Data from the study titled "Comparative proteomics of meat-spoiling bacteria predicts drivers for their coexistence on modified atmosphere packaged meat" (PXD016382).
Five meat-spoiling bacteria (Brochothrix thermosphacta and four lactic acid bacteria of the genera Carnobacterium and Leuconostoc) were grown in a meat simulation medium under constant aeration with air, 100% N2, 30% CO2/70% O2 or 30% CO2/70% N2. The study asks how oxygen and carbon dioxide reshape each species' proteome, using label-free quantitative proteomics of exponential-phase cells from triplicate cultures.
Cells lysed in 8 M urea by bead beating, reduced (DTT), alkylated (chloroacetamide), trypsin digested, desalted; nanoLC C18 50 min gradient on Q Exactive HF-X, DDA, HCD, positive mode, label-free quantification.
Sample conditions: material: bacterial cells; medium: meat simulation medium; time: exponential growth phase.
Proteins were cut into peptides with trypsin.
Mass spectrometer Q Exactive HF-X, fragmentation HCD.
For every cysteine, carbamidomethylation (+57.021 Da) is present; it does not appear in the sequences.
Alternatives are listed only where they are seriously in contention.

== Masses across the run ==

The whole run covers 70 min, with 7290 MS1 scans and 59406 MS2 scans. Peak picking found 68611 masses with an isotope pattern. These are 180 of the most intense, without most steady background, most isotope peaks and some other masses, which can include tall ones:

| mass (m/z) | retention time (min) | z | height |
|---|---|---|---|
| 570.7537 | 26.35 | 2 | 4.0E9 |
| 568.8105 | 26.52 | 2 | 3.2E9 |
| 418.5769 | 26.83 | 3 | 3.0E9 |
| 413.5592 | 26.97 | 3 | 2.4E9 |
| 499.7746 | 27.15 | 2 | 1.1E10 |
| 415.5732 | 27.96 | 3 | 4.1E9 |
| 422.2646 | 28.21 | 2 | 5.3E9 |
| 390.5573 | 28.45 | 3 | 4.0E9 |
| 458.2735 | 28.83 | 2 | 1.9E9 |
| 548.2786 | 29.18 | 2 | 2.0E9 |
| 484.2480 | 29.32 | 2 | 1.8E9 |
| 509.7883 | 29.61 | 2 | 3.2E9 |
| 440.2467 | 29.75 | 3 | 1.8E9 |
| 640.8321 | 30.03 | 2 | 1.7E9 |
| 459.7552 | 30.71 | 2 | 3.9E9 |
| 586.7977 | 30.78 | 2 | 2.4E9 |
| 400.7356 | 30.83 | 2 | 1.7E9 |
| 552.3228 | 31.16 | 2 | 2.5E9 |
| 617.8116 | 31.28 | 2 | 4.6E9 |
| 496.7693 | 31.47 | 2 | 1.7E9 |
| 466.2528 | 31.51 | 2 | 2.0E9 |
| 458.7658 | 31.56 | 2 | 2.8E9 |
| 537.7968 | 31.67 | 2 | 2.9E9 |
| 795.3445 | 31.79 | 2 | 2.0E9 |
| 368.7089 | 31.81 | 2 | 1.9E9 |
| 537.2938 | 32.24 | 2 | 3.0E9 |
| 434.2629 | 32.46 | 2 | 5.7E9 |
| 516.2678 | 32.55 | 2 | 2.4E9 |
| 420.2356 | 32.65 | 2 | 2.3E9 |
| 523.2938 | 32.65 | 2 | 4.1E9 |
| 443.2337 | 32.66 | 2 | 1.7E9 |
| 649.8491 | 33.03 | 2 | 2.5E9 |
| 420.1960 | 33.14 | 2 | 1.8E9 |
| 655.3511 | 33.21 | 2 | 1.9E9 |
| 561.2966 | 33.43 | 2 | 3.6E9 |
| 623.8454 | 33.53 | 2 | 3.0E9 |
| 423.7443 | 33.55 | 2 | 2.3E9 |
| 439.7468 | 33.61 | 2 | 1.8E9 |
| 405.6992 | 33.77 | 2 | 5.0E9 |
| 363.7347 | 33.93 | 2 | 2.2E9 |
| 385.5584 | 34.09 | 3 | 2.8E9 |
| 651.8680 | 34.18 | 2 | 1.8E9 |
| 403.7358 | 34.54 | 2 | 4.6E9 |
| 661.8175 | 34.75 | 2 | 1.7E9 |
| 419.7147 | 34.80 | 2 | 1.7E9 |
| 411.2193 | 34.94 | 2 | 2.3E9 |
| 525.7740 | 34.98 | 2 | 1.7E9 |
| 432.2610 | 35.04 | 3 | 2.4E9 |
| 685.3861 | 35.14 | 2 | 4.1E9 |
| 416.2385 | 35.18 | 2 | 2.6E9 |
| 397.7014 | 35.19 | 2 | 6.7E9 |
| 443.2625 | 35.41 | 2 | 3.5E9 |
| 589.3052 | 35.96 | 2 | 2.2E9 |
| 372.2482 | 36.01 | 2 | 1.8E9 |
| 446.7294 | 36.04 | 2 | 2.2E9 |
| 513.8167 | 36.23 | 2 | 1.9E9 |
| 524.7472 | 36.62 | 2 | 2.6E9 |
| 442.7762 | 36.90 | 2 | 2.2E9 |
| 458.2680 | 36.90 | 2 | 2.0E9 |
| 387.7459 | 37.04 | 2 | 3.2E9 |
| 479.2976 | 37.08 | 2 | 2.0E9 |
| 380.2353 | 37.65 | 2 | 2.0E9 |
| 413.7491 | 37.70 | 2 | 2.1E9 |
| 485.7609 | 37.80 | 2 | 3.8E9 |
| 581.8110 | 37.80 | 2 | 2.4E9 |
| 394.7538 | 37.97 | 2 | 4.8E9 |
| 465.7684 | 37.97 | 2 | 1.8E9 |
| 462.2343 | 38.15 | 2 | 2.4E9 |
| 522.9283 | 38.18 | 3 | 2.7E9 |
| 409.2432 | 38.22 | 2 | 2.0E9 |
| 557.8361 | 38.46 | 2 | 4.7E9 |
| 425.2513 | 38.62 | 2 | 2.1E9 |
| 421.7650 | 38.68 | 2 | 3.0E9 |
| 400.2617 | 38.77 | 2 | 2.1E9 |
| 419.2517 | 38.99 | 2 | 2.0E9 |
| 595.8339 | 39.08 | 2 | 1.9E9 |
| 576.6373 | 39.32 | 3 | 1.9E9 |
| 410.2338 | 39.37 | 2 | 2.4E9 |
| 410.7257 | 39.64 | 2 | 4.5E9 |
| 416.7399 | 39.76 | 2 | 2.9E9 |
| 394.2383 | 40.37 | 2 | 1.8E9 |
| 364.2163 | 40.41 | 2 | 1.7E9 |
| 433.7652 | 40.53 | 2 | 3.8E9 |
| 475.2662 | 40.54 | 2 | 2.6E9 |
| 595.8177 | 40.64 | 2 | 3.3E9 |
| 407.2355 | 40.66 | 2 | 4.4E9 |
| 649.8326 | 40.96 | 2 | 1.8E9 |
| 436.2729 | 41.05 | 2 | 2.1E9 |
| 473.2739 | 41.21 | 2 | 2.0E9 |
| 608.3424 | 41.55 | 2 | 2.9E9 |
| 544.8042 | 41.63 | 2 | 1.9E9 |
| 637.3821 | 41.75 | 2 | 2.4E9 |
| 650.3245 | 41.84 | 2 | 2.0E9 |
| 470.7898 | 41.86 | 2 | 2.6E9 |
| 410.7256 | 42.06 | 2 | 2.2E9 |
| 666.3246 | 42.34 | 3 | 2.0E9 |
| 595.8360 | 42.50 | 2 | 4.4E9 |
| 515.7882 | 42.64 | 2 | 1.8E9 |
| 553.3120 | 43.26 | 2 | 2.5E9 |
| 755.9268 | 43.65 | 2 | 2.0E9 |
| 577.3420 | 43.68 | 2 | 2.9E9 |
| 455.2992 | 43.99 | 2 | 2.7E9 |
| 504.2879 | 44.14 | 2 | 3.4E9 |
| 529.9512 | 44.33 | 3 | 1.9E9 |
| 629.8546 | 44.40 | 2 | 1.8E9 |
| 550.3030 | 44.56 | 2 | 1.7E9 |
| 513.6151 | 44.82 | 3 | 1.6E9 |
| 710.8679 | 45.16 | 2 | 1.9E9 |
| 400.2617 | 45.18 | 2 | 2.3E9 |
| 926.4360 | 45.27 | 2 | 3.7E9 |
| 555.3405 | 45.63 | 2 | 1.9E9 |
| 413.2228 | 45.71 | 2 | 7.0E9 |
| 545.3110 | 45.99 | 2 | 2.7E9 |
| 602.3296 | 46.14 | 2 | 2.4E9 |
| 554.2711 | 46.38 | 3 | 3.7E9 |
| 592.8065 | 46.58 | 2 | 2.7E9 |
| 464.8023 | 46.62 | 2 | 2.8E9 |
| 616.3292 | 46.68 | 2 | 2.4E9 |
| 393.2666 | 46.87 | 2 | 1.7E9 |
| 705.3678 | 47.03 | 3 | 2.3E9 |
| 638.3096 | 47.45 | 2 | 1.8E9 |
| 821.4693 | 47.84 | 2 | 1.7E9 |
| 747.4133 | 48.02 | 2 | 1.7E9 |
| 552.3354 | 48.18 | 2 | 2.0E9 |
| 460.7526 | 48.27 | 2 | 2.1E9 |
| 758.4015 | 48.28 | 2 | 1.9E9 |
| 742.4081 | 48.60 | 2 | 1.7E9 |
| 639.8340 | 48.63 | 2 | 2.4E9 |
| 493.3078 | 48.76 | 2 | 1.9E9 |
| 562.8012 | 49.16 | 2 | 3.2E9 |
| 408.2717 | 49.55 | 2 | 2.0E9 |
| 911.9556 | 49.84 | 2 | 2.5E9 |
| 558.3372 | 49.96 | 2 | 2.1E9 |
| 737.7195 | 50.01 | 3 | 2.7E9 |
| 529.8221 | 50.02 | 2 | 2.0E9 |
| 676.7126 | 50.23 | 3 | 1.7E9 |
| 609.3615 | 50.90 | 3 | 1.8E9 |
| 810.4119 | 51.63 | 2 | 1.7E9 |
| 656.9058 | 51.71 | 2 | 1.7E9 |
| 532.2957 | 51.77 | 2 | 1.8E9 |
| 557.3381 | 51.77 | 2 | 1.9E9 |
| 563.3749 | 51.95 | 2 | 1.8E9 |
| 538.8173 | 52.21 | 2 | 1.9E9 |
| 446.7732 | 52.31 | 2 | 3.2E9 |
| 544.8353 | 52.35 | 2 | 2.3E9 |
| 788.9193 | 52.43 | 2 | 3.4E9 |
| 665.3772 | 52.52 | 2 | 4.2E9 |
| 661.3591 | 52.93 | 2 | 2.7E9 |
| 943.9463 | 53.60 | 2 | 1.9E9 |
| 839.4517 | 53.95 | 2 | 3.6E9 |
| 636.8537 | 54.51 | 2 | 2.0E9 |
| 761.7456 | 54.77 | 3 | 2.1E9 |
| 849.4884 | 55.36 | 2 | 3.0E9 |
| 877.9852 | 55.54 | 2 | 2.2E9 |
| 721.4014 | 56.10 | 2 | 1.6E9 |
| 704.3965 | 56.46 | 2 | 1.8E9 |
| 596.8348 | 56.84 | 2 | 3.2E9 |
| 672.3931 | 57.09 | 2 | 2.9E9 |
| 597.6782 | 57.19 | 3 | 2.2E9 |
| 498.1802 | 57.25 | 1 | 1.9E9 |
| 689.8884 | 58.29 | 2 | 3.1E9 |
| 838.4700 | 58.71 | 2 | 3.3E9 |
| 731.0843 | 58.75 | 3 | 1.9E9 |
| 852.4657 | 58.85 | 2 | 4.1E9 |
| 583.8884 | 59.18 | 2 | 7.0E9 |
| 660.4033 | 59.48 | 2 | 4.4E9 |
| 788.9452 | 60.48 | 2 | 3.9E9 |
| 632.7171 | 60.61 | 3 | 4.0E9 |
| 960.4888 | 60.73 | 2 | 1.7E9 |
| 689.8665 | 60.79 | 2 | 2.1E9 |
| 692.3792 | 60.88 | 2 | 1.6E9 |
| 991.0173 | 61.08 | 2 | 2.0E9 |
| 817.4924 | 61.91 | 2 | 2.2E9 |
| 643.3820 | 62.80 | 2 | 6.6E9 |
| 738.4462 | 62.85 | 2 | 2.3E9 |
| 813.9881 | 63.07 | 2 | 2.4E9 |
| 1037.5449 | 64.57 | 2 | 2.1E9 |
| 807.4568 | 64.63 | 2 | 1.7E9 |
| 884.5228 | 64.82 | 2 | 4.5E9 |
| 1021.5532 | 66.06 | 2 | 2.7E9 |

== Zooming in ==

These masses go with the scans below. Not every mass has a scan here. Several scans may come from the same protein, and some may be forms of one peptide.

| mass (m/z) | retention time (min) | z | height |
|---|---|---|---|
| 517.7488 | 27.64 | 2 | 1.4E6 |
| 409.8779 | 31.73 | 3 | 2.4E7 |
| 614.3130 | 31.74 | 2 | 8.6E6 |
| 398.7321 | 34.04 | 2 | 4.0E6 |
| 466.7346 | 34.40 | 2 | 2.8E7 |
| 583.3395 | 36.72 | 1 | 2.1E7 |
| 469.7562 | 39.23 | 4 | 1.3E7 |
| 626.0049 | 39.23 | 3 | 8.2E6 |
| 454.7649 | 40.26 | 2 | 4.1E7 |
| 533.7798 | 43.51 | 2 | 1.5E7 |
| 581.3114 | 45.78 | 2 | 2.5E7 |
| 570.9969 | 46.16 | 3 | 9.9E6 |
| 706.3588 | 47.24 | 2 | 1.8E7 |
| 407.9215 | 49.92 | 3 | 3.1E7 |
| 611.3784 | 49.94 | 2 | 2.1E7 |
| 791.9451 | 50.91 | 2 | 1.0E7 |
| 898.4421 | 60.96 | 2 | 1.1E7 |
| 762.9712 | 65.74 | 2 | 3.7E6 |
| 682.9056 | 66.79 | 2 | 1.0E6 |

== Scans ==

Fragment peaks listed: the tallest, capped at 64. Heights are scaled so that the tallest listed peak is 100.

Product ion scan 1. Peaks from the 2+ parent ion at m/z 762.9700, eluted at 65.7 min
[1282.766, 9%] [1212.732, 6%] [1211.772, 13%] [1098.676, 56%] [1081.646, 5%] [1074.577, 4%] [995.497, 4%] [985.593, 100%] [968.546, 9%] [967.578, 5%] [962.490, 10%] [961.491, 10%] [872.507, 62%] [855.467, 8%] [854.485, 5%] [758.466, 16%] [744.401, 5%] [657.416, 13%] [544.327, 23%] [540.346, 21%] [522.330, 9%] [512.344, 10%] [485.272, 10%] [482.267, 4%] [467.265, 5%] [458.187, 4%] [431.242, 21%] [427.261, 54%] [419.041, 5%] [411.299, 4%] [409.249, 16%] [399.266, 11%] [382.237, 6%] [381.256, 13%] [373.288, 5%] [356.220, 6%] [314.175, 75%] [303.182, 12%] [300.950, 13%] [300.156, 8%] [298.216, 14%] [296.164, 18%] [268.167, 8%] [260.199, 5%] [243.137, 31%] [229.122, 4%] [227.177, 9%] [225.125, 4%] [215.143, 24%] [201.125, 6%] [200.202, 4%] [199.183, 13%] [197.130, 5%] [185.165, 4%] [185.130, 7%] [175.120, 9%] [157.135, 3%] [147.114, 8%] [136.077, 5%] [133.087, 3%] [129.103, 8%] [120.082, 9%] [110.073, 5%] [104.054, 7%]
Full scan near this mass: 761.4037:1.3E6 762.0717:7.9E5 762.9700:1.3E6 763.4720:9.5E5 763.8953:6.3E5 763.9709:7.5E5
Peptide call: ELALIINTLLQQR
Confidence: almost certain
Annotated peaks: 157.135 internal LA-CO; 175.120 y1; 185.130 internal LA; 199.183 internal LI-CO; 215.143 a2; 225.125 b2-H2O; 227.177 internal LI; 243.137 b2; 296.164 b3-H2O; 298.216 internal LAL; 303.182 y2; 314.175 b3; 399.266 a4; 409.249 b4-H2O; 427.261 b4; 431.242 y3; 540.346 b5; 544.327 y4; 657.416 y5; 758.466 y6; 872.507 y7; 967.578 y8-H2O; 985.593 y8; 1081.646 y9-NH3; 1098.676 y9; 1211.772 y10

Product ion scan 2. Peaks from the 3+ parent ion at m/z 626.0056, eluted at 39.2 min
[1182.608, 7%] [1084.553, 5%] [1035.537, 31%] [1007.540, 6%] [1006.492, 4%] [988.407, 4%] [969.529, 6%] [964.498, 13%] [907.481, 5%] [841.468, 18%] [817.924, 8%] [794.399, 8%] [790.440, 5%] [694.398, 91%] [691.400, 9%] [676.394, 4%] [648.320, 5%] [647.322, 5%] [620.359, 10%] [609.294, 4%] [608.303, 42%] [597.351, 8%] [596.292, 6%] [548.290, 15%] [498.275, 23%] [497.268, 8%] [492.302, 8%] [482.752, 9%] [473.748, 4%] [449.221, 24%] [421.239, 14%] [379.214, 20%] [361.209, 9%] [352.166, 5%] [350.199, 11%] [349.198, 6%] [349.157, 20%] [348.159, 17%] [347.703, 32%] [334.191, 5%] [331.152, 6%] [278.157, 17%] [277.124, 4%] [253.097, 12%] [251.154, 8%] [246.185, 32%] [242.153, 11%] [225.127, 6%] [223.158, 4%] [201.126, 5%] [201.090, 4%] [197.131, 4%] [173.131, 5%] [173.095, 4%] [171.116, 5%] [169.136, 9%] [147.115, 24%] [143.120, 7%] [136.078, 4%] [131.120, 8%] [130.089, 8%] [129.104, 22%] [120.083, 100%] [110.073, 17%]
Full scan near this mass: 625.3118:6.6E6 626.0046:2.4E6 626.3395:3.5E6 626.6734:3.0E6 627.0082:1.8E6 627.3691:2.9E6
Peptide call: LQHLQATDGAFPVHDVK
Confidence: almost certain
Annotated peaks: 110.073 imm H; 120.083 imm F; 129.104 y1-H2O; 130.089 y1-NH3; 147.115 y1; 169.136 internal PV-CO; 173.095 internal AT; 197.131 internal PV; 223.158 internal HL-CO; 225.127 b2-NH3; 242.153 b2; 246.185 y2; 251.154 internal HL; 253.097 internal HD; 334.191 internal PVH; 347.703 y6++; 352.166 internal VHD; 361.209 y3; 379.214 b3; 421.239 y7++; 449.221 internal PVHD; 473.748 b9-H2O++; 482.752 b9++; 492.302 b4; 498.275 y4; 548.290 internal PVHDV; 597.351 y5; 620.359 b5; 676.394 y6-H2O; 691.400 b6; 694.398 y6; 817.924 y15++; 841.468 y7; 907.481 b8; 964.498 b9; 969.529 y9; 1007.540 a10; 1035.537 b10; 1084.553 y10; 1182.608 b11

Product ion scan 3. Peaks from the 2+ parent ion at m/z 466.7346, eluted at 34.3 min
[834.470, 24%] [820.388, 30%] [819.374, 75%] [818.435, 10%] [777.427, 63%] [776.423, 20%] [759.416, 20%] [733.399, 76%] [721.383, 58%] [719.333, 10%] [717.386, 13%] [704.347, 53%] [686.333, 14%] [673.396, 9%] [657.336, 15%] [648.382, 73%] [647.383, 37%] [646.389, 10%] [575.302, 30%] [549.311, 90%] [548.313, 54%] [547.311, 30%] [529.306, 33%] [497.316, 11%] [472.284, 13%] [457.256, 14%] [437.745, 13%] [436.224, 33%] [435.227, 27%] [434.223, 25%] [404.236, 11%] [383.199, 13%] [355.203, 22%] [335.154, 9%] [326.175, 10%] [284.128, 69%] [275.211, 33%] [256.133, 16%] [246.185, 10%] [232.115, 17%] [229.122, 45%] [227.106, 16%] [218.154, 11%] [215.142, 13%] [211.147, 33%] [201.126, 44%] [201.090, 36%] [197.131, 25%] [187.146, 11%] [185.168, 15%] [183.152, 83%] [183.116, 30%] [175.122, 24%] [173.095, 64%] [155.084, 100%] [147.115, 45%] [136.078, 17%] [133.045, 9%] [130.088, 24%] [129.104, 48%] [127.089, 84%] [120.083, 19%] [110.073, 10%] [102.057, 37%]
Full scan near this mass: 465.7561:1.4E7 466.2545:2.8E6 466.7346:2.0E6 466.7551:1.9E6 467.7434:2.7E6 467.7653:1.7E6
Peptide call: LDEGNWAK
Confidence: almost certain
Annotated peaks: 102.057 imm E; 129.104 y1-H2O; 130.088 y1-NH3; 147.115 y1; 201.126 a2; 218.154 y2; 229.122 b2; 404.236 y3; 575.302 y5; 686.333 y6-H2O; 704.347 y6; 819.374 y7

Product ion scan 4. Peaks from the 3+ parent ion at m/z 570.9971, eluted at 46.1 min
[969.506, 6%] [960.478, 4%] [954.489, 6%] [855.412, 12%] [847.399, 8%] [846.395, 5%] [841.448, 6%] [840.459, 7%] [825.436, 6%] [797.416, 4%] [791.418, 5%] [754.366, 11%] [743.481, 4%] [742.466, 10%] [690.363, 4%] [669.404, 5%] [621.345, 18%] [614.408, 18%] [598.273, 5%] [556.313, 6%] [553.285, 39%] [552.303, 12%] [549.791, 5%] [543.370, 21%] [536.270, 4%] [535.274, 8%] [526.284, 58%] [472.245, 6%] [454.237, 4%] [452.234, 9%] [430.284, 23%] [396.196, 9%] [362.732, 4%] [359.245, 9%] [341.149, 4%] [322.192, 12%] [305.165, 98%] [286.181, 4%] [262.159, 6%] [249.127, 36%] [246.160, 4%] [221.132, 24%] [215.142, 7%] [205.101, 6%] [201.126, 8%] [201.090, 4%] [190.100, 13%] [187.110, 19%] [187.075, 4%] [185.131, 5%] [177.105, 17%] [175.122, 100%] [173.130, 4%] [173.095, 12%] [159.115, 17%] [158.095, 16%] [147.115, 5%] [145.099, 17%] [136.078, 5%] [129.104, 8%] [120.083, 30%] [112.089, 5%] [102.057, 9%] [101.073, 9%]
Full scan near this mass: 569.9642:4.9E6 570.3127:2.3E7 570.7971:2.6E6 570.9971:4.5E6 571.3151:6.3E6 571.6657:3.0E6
Peptide call: KGLQELNGEQALALAR
Confidence: almost certain
Annotated peaks: 101.073 imm Q; 102.057 imm E; 112.089 imm R-NH3; 158.095 y1-NH3; 175.122 y1; 246.160 y2; 359.245 y3; 430.284 y4; 543.370 y5; 556.313 b5; 614.408 y6; 669.404 b6; 742.466 y7; 840.459 b8; 969.506 b9

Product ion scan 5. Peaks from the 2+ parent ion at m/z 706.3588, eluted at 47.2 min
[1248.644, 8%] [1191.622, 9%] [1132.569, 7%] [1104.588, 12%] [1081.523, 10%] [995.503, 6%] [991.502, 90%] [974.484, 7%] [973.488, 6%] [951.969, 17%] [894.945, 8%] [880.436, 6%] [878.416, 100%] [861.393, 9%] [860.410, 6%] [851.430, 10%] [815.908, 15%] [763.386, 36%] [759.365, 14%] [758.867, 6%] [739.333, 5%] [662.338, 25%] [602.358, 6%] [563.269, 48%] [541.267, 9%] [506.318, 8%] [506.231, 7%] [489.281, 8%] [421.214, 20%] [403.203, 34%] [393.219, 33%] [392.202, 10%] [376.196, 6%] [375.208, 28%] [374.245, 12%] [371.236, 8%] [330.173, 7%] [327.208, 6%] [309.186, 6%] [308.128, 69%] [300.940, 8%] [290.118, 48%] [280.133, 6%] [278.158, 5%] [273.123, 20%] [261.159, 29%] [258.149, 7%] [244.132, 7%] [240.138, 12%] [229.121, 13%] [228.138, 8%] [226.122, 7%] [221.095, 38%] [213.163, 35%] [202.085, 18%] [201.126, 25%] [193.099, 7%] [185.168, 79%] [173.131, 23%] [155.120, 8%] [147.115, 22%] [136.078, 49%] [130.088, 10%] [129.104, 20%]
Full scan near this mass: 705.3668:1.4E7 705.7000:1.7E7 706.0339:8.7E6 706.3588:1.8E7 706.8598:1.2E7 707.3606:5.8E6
Peptide call: YGSIIDTVGNNMK
Confidence: almost certain
Annotated peaks: 129.104 y1-H2O; 130.088 y1-NH3; 136.078 imm Y; 147.115 y1; 173.131 internal SI-CO; 193.099 a2; 201.126 internal SI; 221.095 b2; 229.121 internal ID; 240.138 internal GSI-H2O; 258.149 internal GSI; 278.158 y2; 280.133 a3; 290.118 b3-H2O; 308.128 b3; 330.173 internal IDT; 371.236 internal GSII; 392.202 y3; 393.219 a4; 403.203 b4-H2O; 421.214 b4; 563.269 y5; 662.338 y6; 763.386 y7; 860.410 y8-H2O; 861.393 y8-NH3; 878.416 y8; 973.488 y9-H2O; 974.484 y9-NH3; 991.502 y9; 1104.588 y10; 1191.622 y11; 1248.644 y12

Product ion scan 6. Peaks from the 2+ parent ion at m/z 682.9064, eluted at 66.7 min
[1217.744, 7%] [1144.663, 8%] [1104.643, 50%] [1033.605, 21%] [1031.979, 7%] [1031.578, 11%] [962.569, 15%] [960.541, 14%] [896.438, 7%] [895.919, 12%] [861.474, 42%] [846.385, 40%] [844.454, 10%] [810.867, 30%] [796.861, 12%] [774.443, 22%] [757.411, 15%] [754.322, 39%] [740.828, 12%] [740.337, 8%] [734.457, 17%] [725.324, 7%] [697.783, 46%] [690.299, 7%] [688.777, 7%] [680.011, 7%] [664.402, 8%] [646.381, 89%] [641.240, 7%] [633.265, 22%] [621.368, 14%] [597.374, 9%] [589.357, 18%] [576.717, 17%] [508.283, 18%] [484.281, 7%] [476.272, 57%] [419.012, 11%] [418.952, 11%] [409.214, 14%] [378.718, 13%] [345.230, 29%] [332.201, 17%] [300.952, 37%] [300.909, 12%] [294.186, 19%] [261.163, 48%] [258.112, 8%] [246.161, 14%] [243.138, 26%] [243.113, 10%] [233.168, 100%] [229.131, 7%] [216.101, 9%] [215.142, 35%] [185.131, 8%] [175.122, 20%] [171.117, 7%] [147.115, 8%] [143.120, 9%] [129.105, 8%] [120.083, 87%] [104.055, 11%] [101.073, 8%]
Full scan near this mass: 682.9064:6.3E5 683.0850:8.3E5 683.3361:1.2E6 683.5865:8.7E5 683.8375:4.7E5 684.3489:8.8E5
Peptide call: FLAADILLVDFK
Confidence: almost certain
Annotated peaks: 120.083 imm F; 129.105 y1-H2O; 147.115 y1; 233.168 a2; 258.112 internal AAD; 261.163 b2; 294.186 y2; 332.201 b3; 409.214 y3; 508.283 y4; 621.368 y5; 734.457 y6; 962.569 y8; 1033.605 y9; 1104.643 y10

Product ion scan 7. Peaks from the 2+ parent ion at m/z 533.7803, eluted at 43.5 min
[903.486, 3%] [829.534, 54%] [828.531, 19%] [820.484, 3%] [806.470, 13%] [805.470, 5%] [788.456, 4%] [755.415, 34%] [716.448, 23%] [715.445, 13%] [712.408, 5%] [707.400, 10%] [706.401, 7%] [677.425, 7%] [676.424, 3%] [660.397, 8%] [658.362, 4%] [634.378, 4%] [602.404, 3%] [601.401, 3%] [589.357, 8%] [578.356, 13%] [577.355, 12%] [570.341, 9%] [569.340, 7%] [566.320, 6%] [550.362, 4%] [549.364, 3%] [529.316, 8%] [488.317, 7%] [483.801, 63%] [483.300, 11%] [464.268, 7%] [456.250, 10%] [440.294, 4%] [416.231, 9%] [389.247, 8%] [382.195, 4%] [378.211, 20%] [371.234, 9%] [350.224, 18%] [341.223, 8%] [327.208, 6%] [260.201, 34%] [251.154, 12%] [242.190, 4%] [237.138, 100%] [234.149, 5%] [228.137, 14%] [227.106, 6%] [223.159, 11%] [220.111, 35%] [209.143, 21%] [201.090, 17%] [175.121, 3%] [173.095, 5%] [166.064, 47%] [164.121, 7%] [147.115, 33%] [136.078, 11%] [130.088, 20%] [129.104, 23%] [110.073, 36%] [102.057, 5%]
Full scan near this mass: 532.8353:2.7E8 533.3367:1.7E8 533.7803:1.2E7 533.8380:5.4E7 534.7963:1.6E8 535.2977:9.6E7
Peptide call: YDQAGLMLR
Confidence: highly likely
Annotated peaks: 136.078 imm Y; 175.121 y1; 589.357 y5; 660.397 y6; 788.456 y7; 903.486 y8
Further peaks fit a co-eluting peptide: VHINIVEIK [z=2] - 147.115 y1; 237.138 b2; 260.201 y2; 350.224 b3; 389.247 y3; 464.268 b4; 488.317 y4; 577.355 b5; 601.401 y5; 676.424 b6; 715.445 y6; 805.470 b7; 828.531 y7

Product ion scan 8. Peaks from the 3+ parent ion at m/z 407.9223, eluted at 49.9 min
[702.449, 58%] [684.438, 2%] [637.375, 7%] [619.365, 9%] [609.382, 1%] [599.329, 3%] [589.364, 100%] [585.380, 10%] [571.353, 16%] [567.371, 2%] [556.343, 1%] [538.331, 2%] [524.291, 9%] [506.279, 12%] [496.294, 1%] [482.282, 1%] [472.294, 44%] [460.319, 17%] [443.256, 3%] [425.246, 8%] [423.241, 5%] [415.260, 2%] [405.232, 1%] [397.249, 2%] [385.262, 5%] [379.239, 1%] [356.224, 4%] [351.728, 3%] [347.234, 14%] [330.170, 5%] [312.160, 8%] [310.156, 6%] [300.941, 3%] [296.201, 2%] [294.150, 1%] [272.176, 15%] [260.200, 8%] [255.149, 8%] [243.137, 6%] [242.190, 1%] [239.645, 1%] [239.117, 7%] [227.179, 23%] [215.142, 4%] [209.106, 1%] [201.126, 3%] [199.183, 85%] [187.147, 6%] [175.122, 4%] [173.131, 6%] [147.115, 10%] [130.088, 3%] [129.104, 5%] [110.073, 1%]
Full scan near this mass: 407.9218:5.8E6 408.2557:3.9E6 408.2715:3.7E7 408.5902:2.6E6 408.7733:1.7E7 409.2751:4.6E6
Peptide call: THALTLLSIPR
Confidence: almost certain
Annotated peaks: 110.073 imm H; 175.122 y1; 239.117 b2; 255.149 y2-NH3; 272.176 y2; 310.156 b3; 385.262 y3; 405.232 b4-H2O; 415.260 internal TLLS; 423.241 b4; 472.294 y4; 496.294 a5; 506.279 b5-H2O; 524.291 b5; 567.371 y5-H2O; 585.380 y5; 609.382 a6; 619.365 b6-H2O; 637.375 b6

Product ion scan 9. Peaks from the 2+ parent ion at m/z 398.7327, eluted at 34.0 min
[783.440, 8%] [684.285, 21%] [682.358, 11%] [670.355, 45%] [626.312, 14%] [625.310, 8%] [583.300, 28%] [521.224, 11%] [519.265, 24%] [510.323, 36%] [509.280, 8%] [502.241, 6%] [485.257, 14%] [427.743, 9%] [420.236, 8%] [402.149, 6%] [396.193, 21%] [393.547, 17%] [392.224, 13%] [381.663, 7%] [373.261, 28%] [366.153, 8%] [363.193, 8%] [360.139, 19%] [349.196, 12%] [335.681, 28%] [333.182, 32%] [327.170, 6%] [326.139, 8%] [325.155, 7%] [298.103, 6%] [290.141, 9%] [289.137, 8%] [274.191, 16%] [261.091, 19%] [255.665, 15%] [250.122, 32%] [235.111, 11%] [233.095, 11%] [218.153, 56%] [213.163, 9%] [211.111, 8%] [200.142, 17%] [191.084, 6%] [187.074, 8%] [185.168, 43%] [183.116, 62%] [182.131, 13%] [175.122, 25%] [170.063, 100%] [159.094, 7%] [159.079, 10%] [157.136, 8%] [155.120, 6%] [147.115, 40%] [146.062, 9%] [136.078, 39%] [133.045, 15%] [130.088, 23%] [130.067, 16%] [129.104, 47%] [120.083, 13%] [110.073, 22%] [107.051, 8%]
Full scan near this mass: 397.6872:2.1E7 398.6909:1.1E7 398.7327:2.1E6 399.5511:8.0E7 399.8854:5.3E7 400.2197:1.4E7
Peptide call: IVYAMAK selected as M+1
Confidence: almost certain
Annotated peaks: 129.104 y1-H2O; 130.088 y1-NH3; 136.078 imm Y; 147.115 y1; 185.168 a2; 200.142 y2-H2O; 213.163 b2; 218.153 y2; 349.196 y3; 366.153 internal YAM; 420.236 y4; 583.300 y5

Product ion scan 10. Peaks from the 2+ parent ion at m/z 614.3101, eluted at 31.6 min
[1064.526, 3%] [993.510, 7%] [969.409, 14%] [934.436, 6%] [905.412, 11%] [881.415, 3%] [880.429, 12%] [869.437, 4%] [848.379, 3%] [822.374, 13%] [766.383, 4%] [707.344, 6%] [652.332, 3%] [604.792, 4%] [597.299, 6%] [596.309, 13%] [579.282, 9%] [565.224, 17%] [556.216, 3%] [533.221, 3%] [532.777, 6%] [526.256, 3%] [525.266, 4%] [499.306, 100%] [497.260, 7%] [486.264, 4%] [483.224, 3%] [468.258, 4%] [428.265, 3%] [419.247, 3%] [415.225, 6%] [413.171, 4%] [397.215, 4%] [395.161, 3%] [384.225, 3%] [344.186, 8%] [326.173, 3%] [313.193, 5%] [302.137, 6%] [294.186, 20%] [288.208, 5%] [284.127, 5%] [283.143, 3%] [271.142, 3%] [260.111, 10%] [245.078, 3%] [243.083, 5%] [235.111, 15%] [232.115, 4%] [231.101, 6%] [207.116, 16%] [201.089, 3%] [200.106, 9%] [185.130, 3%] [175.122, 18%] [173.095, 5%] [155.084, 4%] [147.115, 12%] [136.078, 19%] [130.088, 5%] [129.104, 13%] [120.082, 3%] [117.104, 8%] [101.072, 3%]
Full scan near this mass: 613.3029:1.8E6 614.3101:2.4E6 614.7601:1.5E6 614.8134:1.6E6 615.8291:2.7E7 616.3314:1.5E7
Peptide call: YAINNKDDFK
Confidence: highly likely
Annotated peaks: 120.082 imm F; 129.104 y1-H2O; 130.088 y1-NH3; 136.078 imm Y; 147.115 y1; 207.116 a2; 235.111 b2; 294.186 y2; 344.186 b6-NH3++; 497.260 y8++; 532.777 y9++; 652.332 y5; 766.383 y6; 880.429 y7; 934.436 b8; 993.510 y8
Further peaks fit a co-eluting peptide: VCM[+15.9949]DQCMIR [z=2] - 175.122 y1; 260.111 b2; 288.208 y2; 419.247 y3; 579.282 y4; 707.344 y5; 822.374 y6; 969.409 y7

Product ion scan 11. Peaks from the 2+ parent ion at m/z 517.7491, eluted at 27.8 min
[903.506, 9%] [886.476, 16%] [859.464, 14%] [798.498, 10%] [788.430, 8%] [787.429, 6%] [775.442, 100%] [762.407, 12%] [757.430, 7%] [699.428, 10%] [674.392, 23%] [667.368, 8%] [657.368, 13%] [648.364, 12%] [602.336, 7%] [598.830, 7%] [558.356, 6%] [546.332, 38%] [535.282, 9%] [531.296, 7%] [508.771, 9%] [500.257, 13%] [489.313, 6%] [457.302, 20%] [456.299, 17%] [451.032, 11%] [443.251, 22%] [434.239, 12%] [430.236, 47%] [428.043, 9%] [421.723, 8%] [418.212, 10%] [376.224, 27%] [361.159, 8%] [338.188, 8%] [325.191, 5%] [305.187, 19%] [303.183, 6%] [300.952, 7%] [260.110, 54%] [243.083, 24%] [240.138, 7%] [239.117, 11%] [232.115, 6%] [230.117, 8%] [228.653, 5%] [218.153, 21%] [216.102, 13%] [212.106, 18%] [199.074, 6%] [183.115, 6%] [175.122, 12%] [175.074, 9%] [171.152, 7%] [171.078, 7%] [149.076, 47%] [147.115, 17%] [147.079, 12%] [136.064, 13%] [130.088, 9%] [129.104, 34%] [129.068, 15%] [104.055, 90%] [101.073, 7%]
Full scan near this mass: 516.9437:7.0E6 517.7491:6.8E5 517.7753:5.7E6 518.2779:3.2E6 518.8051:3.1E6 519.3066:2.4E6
Peptide call: DDTTALN[+0.9840]GAR
Confidence: more likely than not
Annotated peaks: 175.122 y1; 303.183 y3; 418.212 y4; 531.296 y5; 602.336 y6

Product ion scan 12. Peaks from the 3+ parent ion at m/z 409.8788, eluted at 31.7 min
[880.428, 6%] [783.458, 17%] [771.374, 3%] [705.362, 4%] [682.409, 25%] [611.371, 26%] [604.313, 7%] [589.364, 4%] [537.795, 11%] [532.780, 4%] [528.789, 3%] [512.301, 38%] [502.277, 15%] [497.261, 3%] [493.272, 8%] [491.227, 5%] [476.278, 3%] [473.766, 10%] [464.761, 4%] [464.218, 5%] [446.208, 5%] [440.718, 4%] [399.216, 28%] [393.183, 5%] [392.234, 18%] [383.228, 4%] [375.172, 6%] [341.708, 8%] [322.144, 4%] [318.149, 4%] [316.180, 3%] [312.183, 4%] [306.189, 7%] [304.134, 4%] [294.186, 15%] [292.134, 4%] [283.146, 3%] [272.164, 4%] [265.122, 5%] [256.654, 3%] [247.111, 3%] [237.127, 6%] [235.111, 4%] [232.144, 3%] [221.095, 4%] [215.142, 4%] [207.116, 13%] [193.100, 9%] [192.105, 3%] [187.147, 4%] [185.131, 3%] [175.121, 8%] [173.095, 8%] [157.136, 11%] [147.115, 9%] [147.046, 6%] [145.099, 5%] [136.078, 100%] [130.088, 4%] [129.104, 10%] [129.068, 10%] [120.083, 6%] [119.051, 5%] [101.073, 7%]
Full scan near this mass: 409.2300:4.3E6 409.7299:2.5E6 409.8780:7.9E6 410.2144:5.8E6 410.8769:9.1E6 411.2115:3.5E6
The same neutral mass as scan 10, at another charge and at about the same time. The peaks in common include that scan's b2, y1, y2, y7, y8++ and y9++.
Peptide call: YAINNKDDFK
Confidence: almost certain
Annotated peaks: 120.083 imm F; 129.104 y1-H2O; 130.088 y1-NH3; 136.078 imm Y; 147.115 y1; 207.116 a2; 235.111 b2; 294.186 y2; 440.718 y7++; 497.261 y8++; 532.780 y9++; 880.428 y7

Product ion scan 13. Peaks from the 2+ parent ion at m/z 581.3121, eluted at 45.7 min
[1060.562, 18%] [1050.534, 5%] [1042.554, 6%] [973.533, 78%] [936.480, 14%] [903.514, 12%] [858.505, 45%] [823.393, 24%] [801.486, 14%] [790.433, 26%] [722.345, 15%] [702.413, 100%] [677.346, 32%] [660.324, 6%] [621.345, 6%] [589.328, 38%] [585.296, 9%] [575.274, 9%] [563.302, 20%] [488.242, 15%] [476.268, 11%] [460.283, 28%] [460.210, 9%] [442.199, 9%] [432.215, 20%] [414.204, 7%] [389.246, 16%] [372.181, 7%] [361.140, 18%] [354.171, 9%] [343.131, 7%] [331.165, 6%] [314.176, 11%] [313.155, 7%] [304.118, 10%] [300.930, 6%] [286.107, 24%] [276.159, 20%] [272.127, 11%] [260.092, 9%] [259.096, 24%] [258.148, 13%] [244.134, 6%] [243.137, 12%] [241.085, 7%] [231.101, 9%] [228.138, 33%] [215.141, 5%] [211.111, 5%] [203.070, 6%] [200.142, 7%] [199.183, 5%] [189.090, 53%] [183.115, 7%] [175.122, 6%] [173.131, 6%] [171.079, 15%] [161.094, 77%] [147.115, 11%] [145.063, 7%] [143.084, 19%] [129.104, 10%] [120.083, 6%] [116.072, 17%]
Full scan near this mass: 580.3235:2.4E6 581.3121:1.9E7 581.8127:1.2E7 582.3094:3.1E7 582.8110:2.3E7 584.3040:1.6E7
Peptide call: TSDGVIEALEK
Confidence: almost certain
Annotated peaks: 129.104 y1-H2O; 147.115 y1; 161.094 a2; 171.079 b2-H2O; 189.090 b2; 203.070 internal SD; 215.141 internal IE-CO; 243.137 internal IE; 258.148 y2-H2O; 260.092 internal SDG; 272.127 internal DGV; 276.159 y2; 286.107 b3-H2O; 304.118 b3; 314.176 internal IEA; 343.131 b4-H2O; 361.140 b4; 389.246 y3; 432.215 a5; 442.199 b5-H2O; 460.210 b5; 460.283 y4; 589.328 y5; 702.413 y6; 801.486 y7; 858.505 y8; 973.533 y9; 1042.554 y10-H2O; 1060.562 y10

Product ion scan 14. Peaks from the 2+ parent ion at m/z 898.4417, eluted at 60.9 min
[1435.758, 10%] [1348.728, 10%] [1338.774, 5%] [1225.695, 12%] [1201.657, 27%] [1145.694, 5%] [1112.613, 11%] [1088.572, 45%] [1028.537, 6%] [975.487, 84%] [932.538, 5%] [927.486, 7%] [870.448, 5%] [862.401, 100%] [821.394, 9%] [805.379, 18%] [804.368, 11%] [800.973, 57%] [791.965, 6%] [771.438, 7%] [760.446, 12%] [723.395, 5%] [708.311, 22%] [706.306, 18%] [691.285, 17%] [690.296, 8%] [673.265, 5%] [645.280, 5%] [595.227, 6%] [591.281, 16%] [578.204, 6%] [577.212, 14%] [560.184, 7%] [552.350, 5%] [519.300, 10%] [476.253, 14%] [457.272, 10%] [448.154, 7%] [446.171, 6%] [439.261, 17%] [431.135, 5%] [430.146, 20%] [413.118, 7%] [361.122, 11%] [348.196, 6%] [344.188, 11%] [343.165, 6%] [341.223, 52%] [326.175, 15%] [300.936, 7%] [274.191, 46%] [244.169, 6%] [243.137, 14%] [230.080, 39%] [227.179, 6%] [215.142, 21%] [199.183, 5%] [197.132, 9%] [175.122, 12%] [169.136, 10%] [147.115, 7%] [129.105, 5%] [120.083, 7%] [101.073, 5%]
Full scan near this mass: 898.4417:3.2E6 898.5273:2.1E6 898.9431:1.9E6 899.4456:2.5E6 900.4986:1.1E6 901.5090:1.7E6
Peptide call: DNMSFLIIGVDDSDVR
Confidence: almost certain
Annotated peaks: 120.083 imm F; 175.122 y1; 199.183 internal LI-CO; 227.179 internal LI; 230.080 b2; 274.191 y2; 348.196 internal SFL; 361.122 b3; 430.146 b4-H2O; 448.154 b4; 476.253 y4; 577.212 b5-H2O; 578.204 b5-NH3; 591.281 y5; 595.227 b5; 690.296 b6-H2O; 691.285 b6-NH3; 706.306 y6; 708.311 b6; 804.368 b7-NH3; 805.379 y7; 821.394 b7; 862.401 y8; 975.487 y9; 1088.572 y10; 1201.657 y11; 1348.728 y12; 1435.758 y13

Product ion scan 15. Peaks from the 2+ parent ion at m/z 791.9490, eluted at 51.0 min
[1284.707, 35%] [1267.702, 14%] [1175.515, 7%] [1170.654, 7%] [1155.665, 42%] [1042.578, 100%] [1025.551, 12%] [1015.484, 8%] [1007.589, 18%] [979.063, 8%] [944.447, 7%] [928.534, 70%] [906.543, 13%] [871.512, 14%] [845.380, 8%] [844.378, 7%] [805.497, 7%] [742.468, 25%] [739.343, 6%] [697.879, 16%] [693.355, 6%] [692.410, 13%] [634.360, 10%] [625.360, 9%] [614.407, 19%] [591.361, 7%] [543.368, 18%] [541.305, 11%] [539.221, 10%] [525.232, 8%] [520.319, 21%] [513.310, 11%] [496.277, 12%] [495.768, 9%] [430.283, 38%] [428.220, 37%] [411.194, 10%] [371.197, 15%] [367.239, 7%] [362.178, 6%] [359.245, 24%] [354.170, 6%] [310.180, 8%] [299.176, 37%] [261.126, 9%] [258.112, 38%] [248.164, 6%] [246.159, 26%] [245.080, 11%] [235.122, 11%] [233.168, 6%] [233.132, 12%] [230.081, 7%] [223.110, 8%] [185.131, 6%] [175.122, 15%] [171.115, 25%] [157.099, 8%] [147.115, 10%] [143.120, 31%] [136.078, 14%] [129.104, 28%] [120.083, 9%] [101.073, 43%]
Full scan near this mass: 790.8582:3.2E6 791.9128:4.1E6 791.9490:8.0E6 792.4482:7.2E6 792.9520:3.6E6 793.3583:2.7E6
Compared with scan 4, the neutral mass is about 128.09 Da lighter. Recurring here: that scan's y1, y2, y3, y4, y5, y6 and y7. Moved by the same mass: scan 4's b5 to 428.220 (b4 here), b6 to 541.305 (b5 here).
Peptide call: GLQELNGEQALALAR
Confidence: highly likely
Annotated peaks: 101.073 imm Q; 143.120 a2; 171.115 b2; 175.122 y1; 185.131 internal AL; 246.159 y2; 258.112 internal QE; 299.176 b3; 359.245 y3; 371.197 internal LQE; 411.194 b4-NH3; 428.220 b4; 430.283 y4; 513.310 a5; 541.305 b5; 543.368 y5; 614.407 y6; 697.879 y13-H2O++; 742.468 y7; 871.512 y8; 928.534 y9; 1025.551 y10-NH3; 1042.578 y10; 1155.665 y11; 1284.707 y12

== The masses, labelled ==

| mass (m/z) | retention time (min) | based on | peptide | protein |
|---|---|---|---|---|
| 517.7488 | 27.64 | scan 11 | DDTTALN[+0.9840]GAR (uncertain) | purC, if the peptide is right |
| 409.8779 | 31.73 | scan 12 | YAINNKDDFK | LytR family transcriptional regulator (A0A1D2LB03) |
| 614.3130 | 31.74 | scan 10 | YAINNKDDFK | LytR family transcriptional regulator (A0A1D2LB03) |
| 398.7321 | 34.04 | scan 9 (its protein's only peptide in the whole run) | IVYAMAK selected as M+1 | steT (rests on one peptide) |
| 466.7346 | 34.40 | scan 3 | LDEGNWAK | DUF1349 domain-containing protein (A0A1D2LBB2) |
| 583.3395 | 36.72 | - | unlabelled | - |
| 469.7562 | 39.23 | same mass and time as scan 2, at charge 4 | LQHLQATDGAFPVHDVK | Gamma-glutamyl-gamma-aminobutyrate hydrolase (A0A1D2KN93) |
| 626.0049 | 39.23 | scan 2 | LQHLQATDGAFPVHDVK | Gamma-glutamyl-gamma-aminobutyrate hydrolase (A0A1D2KN93) |
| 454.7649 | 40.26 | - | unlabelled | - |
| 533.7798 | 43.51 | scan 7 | YDQAGLMLR | DUF1349 domain-containing protein (A0A1D2LBB2) |
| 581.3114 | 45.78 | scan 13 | TSDGVIEALEK | Gamma-glutamyl-gamma-aminobutyrate hydrolase (A0A1D2KN93) |
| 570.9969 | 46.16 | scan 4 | KGLQELNGEQALALAR | LytR family transcriptional regulator (A0A1D2LB03) |
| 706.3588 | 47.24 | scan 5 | YGSIIDTVGNNMK | LytR family transcriptional regulator (A0A1D2LB03) |
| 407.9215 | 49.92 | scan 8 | THALTLLSIPR | LytR family transcriptional regulator (A0A1D2LB03) |
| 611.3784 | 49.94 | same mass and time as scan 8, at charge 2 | THALTLLSIPR | LytR family transcriptional regulator (A0A1D2LB03) |
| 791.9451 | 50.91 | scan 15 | GLQELNGEQALALAR | LytR family transcriptional regulator (A0A1D2LB03) |
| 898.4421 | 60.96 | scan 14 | DNMSFLIIGVDDSDVR | LytR family transcriptional regulator (A0A1D2LB03) |
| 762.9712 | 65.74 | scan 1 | ELALIINTLLQQR | purC |
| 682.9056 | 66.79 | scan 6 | FLAADILLVDFK | purC |

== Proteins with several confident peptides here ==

- Scans 1 and 6: 2 peptides of Phosphoribosylaminoimidazole-succinocarboxamide synthase (purC, A0A1D2K8F7). These scans cover residues 153-177 of its 240 residues. Scan 11 may belong here too.
- Scans 2 and 13: 2 peptides of Gamma-glutamyl-gamma-aminobutyrate hydrolase (BTBSAS_10167, A0A1D2KN93). These scans cover residues 139-155 and 194-204 of its 240 residues.
- Scans 3 and 7: 2 peptides of DUF1349 domain-containing protein (CNY62_05035, A0A1D2LBB2). These scans cover residues 76-92 of its 200 residues.
- Scans 4, 5, 8, 10, 12, 14 and 15: 6 peptides of LytR family transcriptional regulator (CNY62_07020, A0A1D2LB03). These scans cover residues 73-88, 108-118, 206-221, 255-267 and 281-290 of its 359 residues.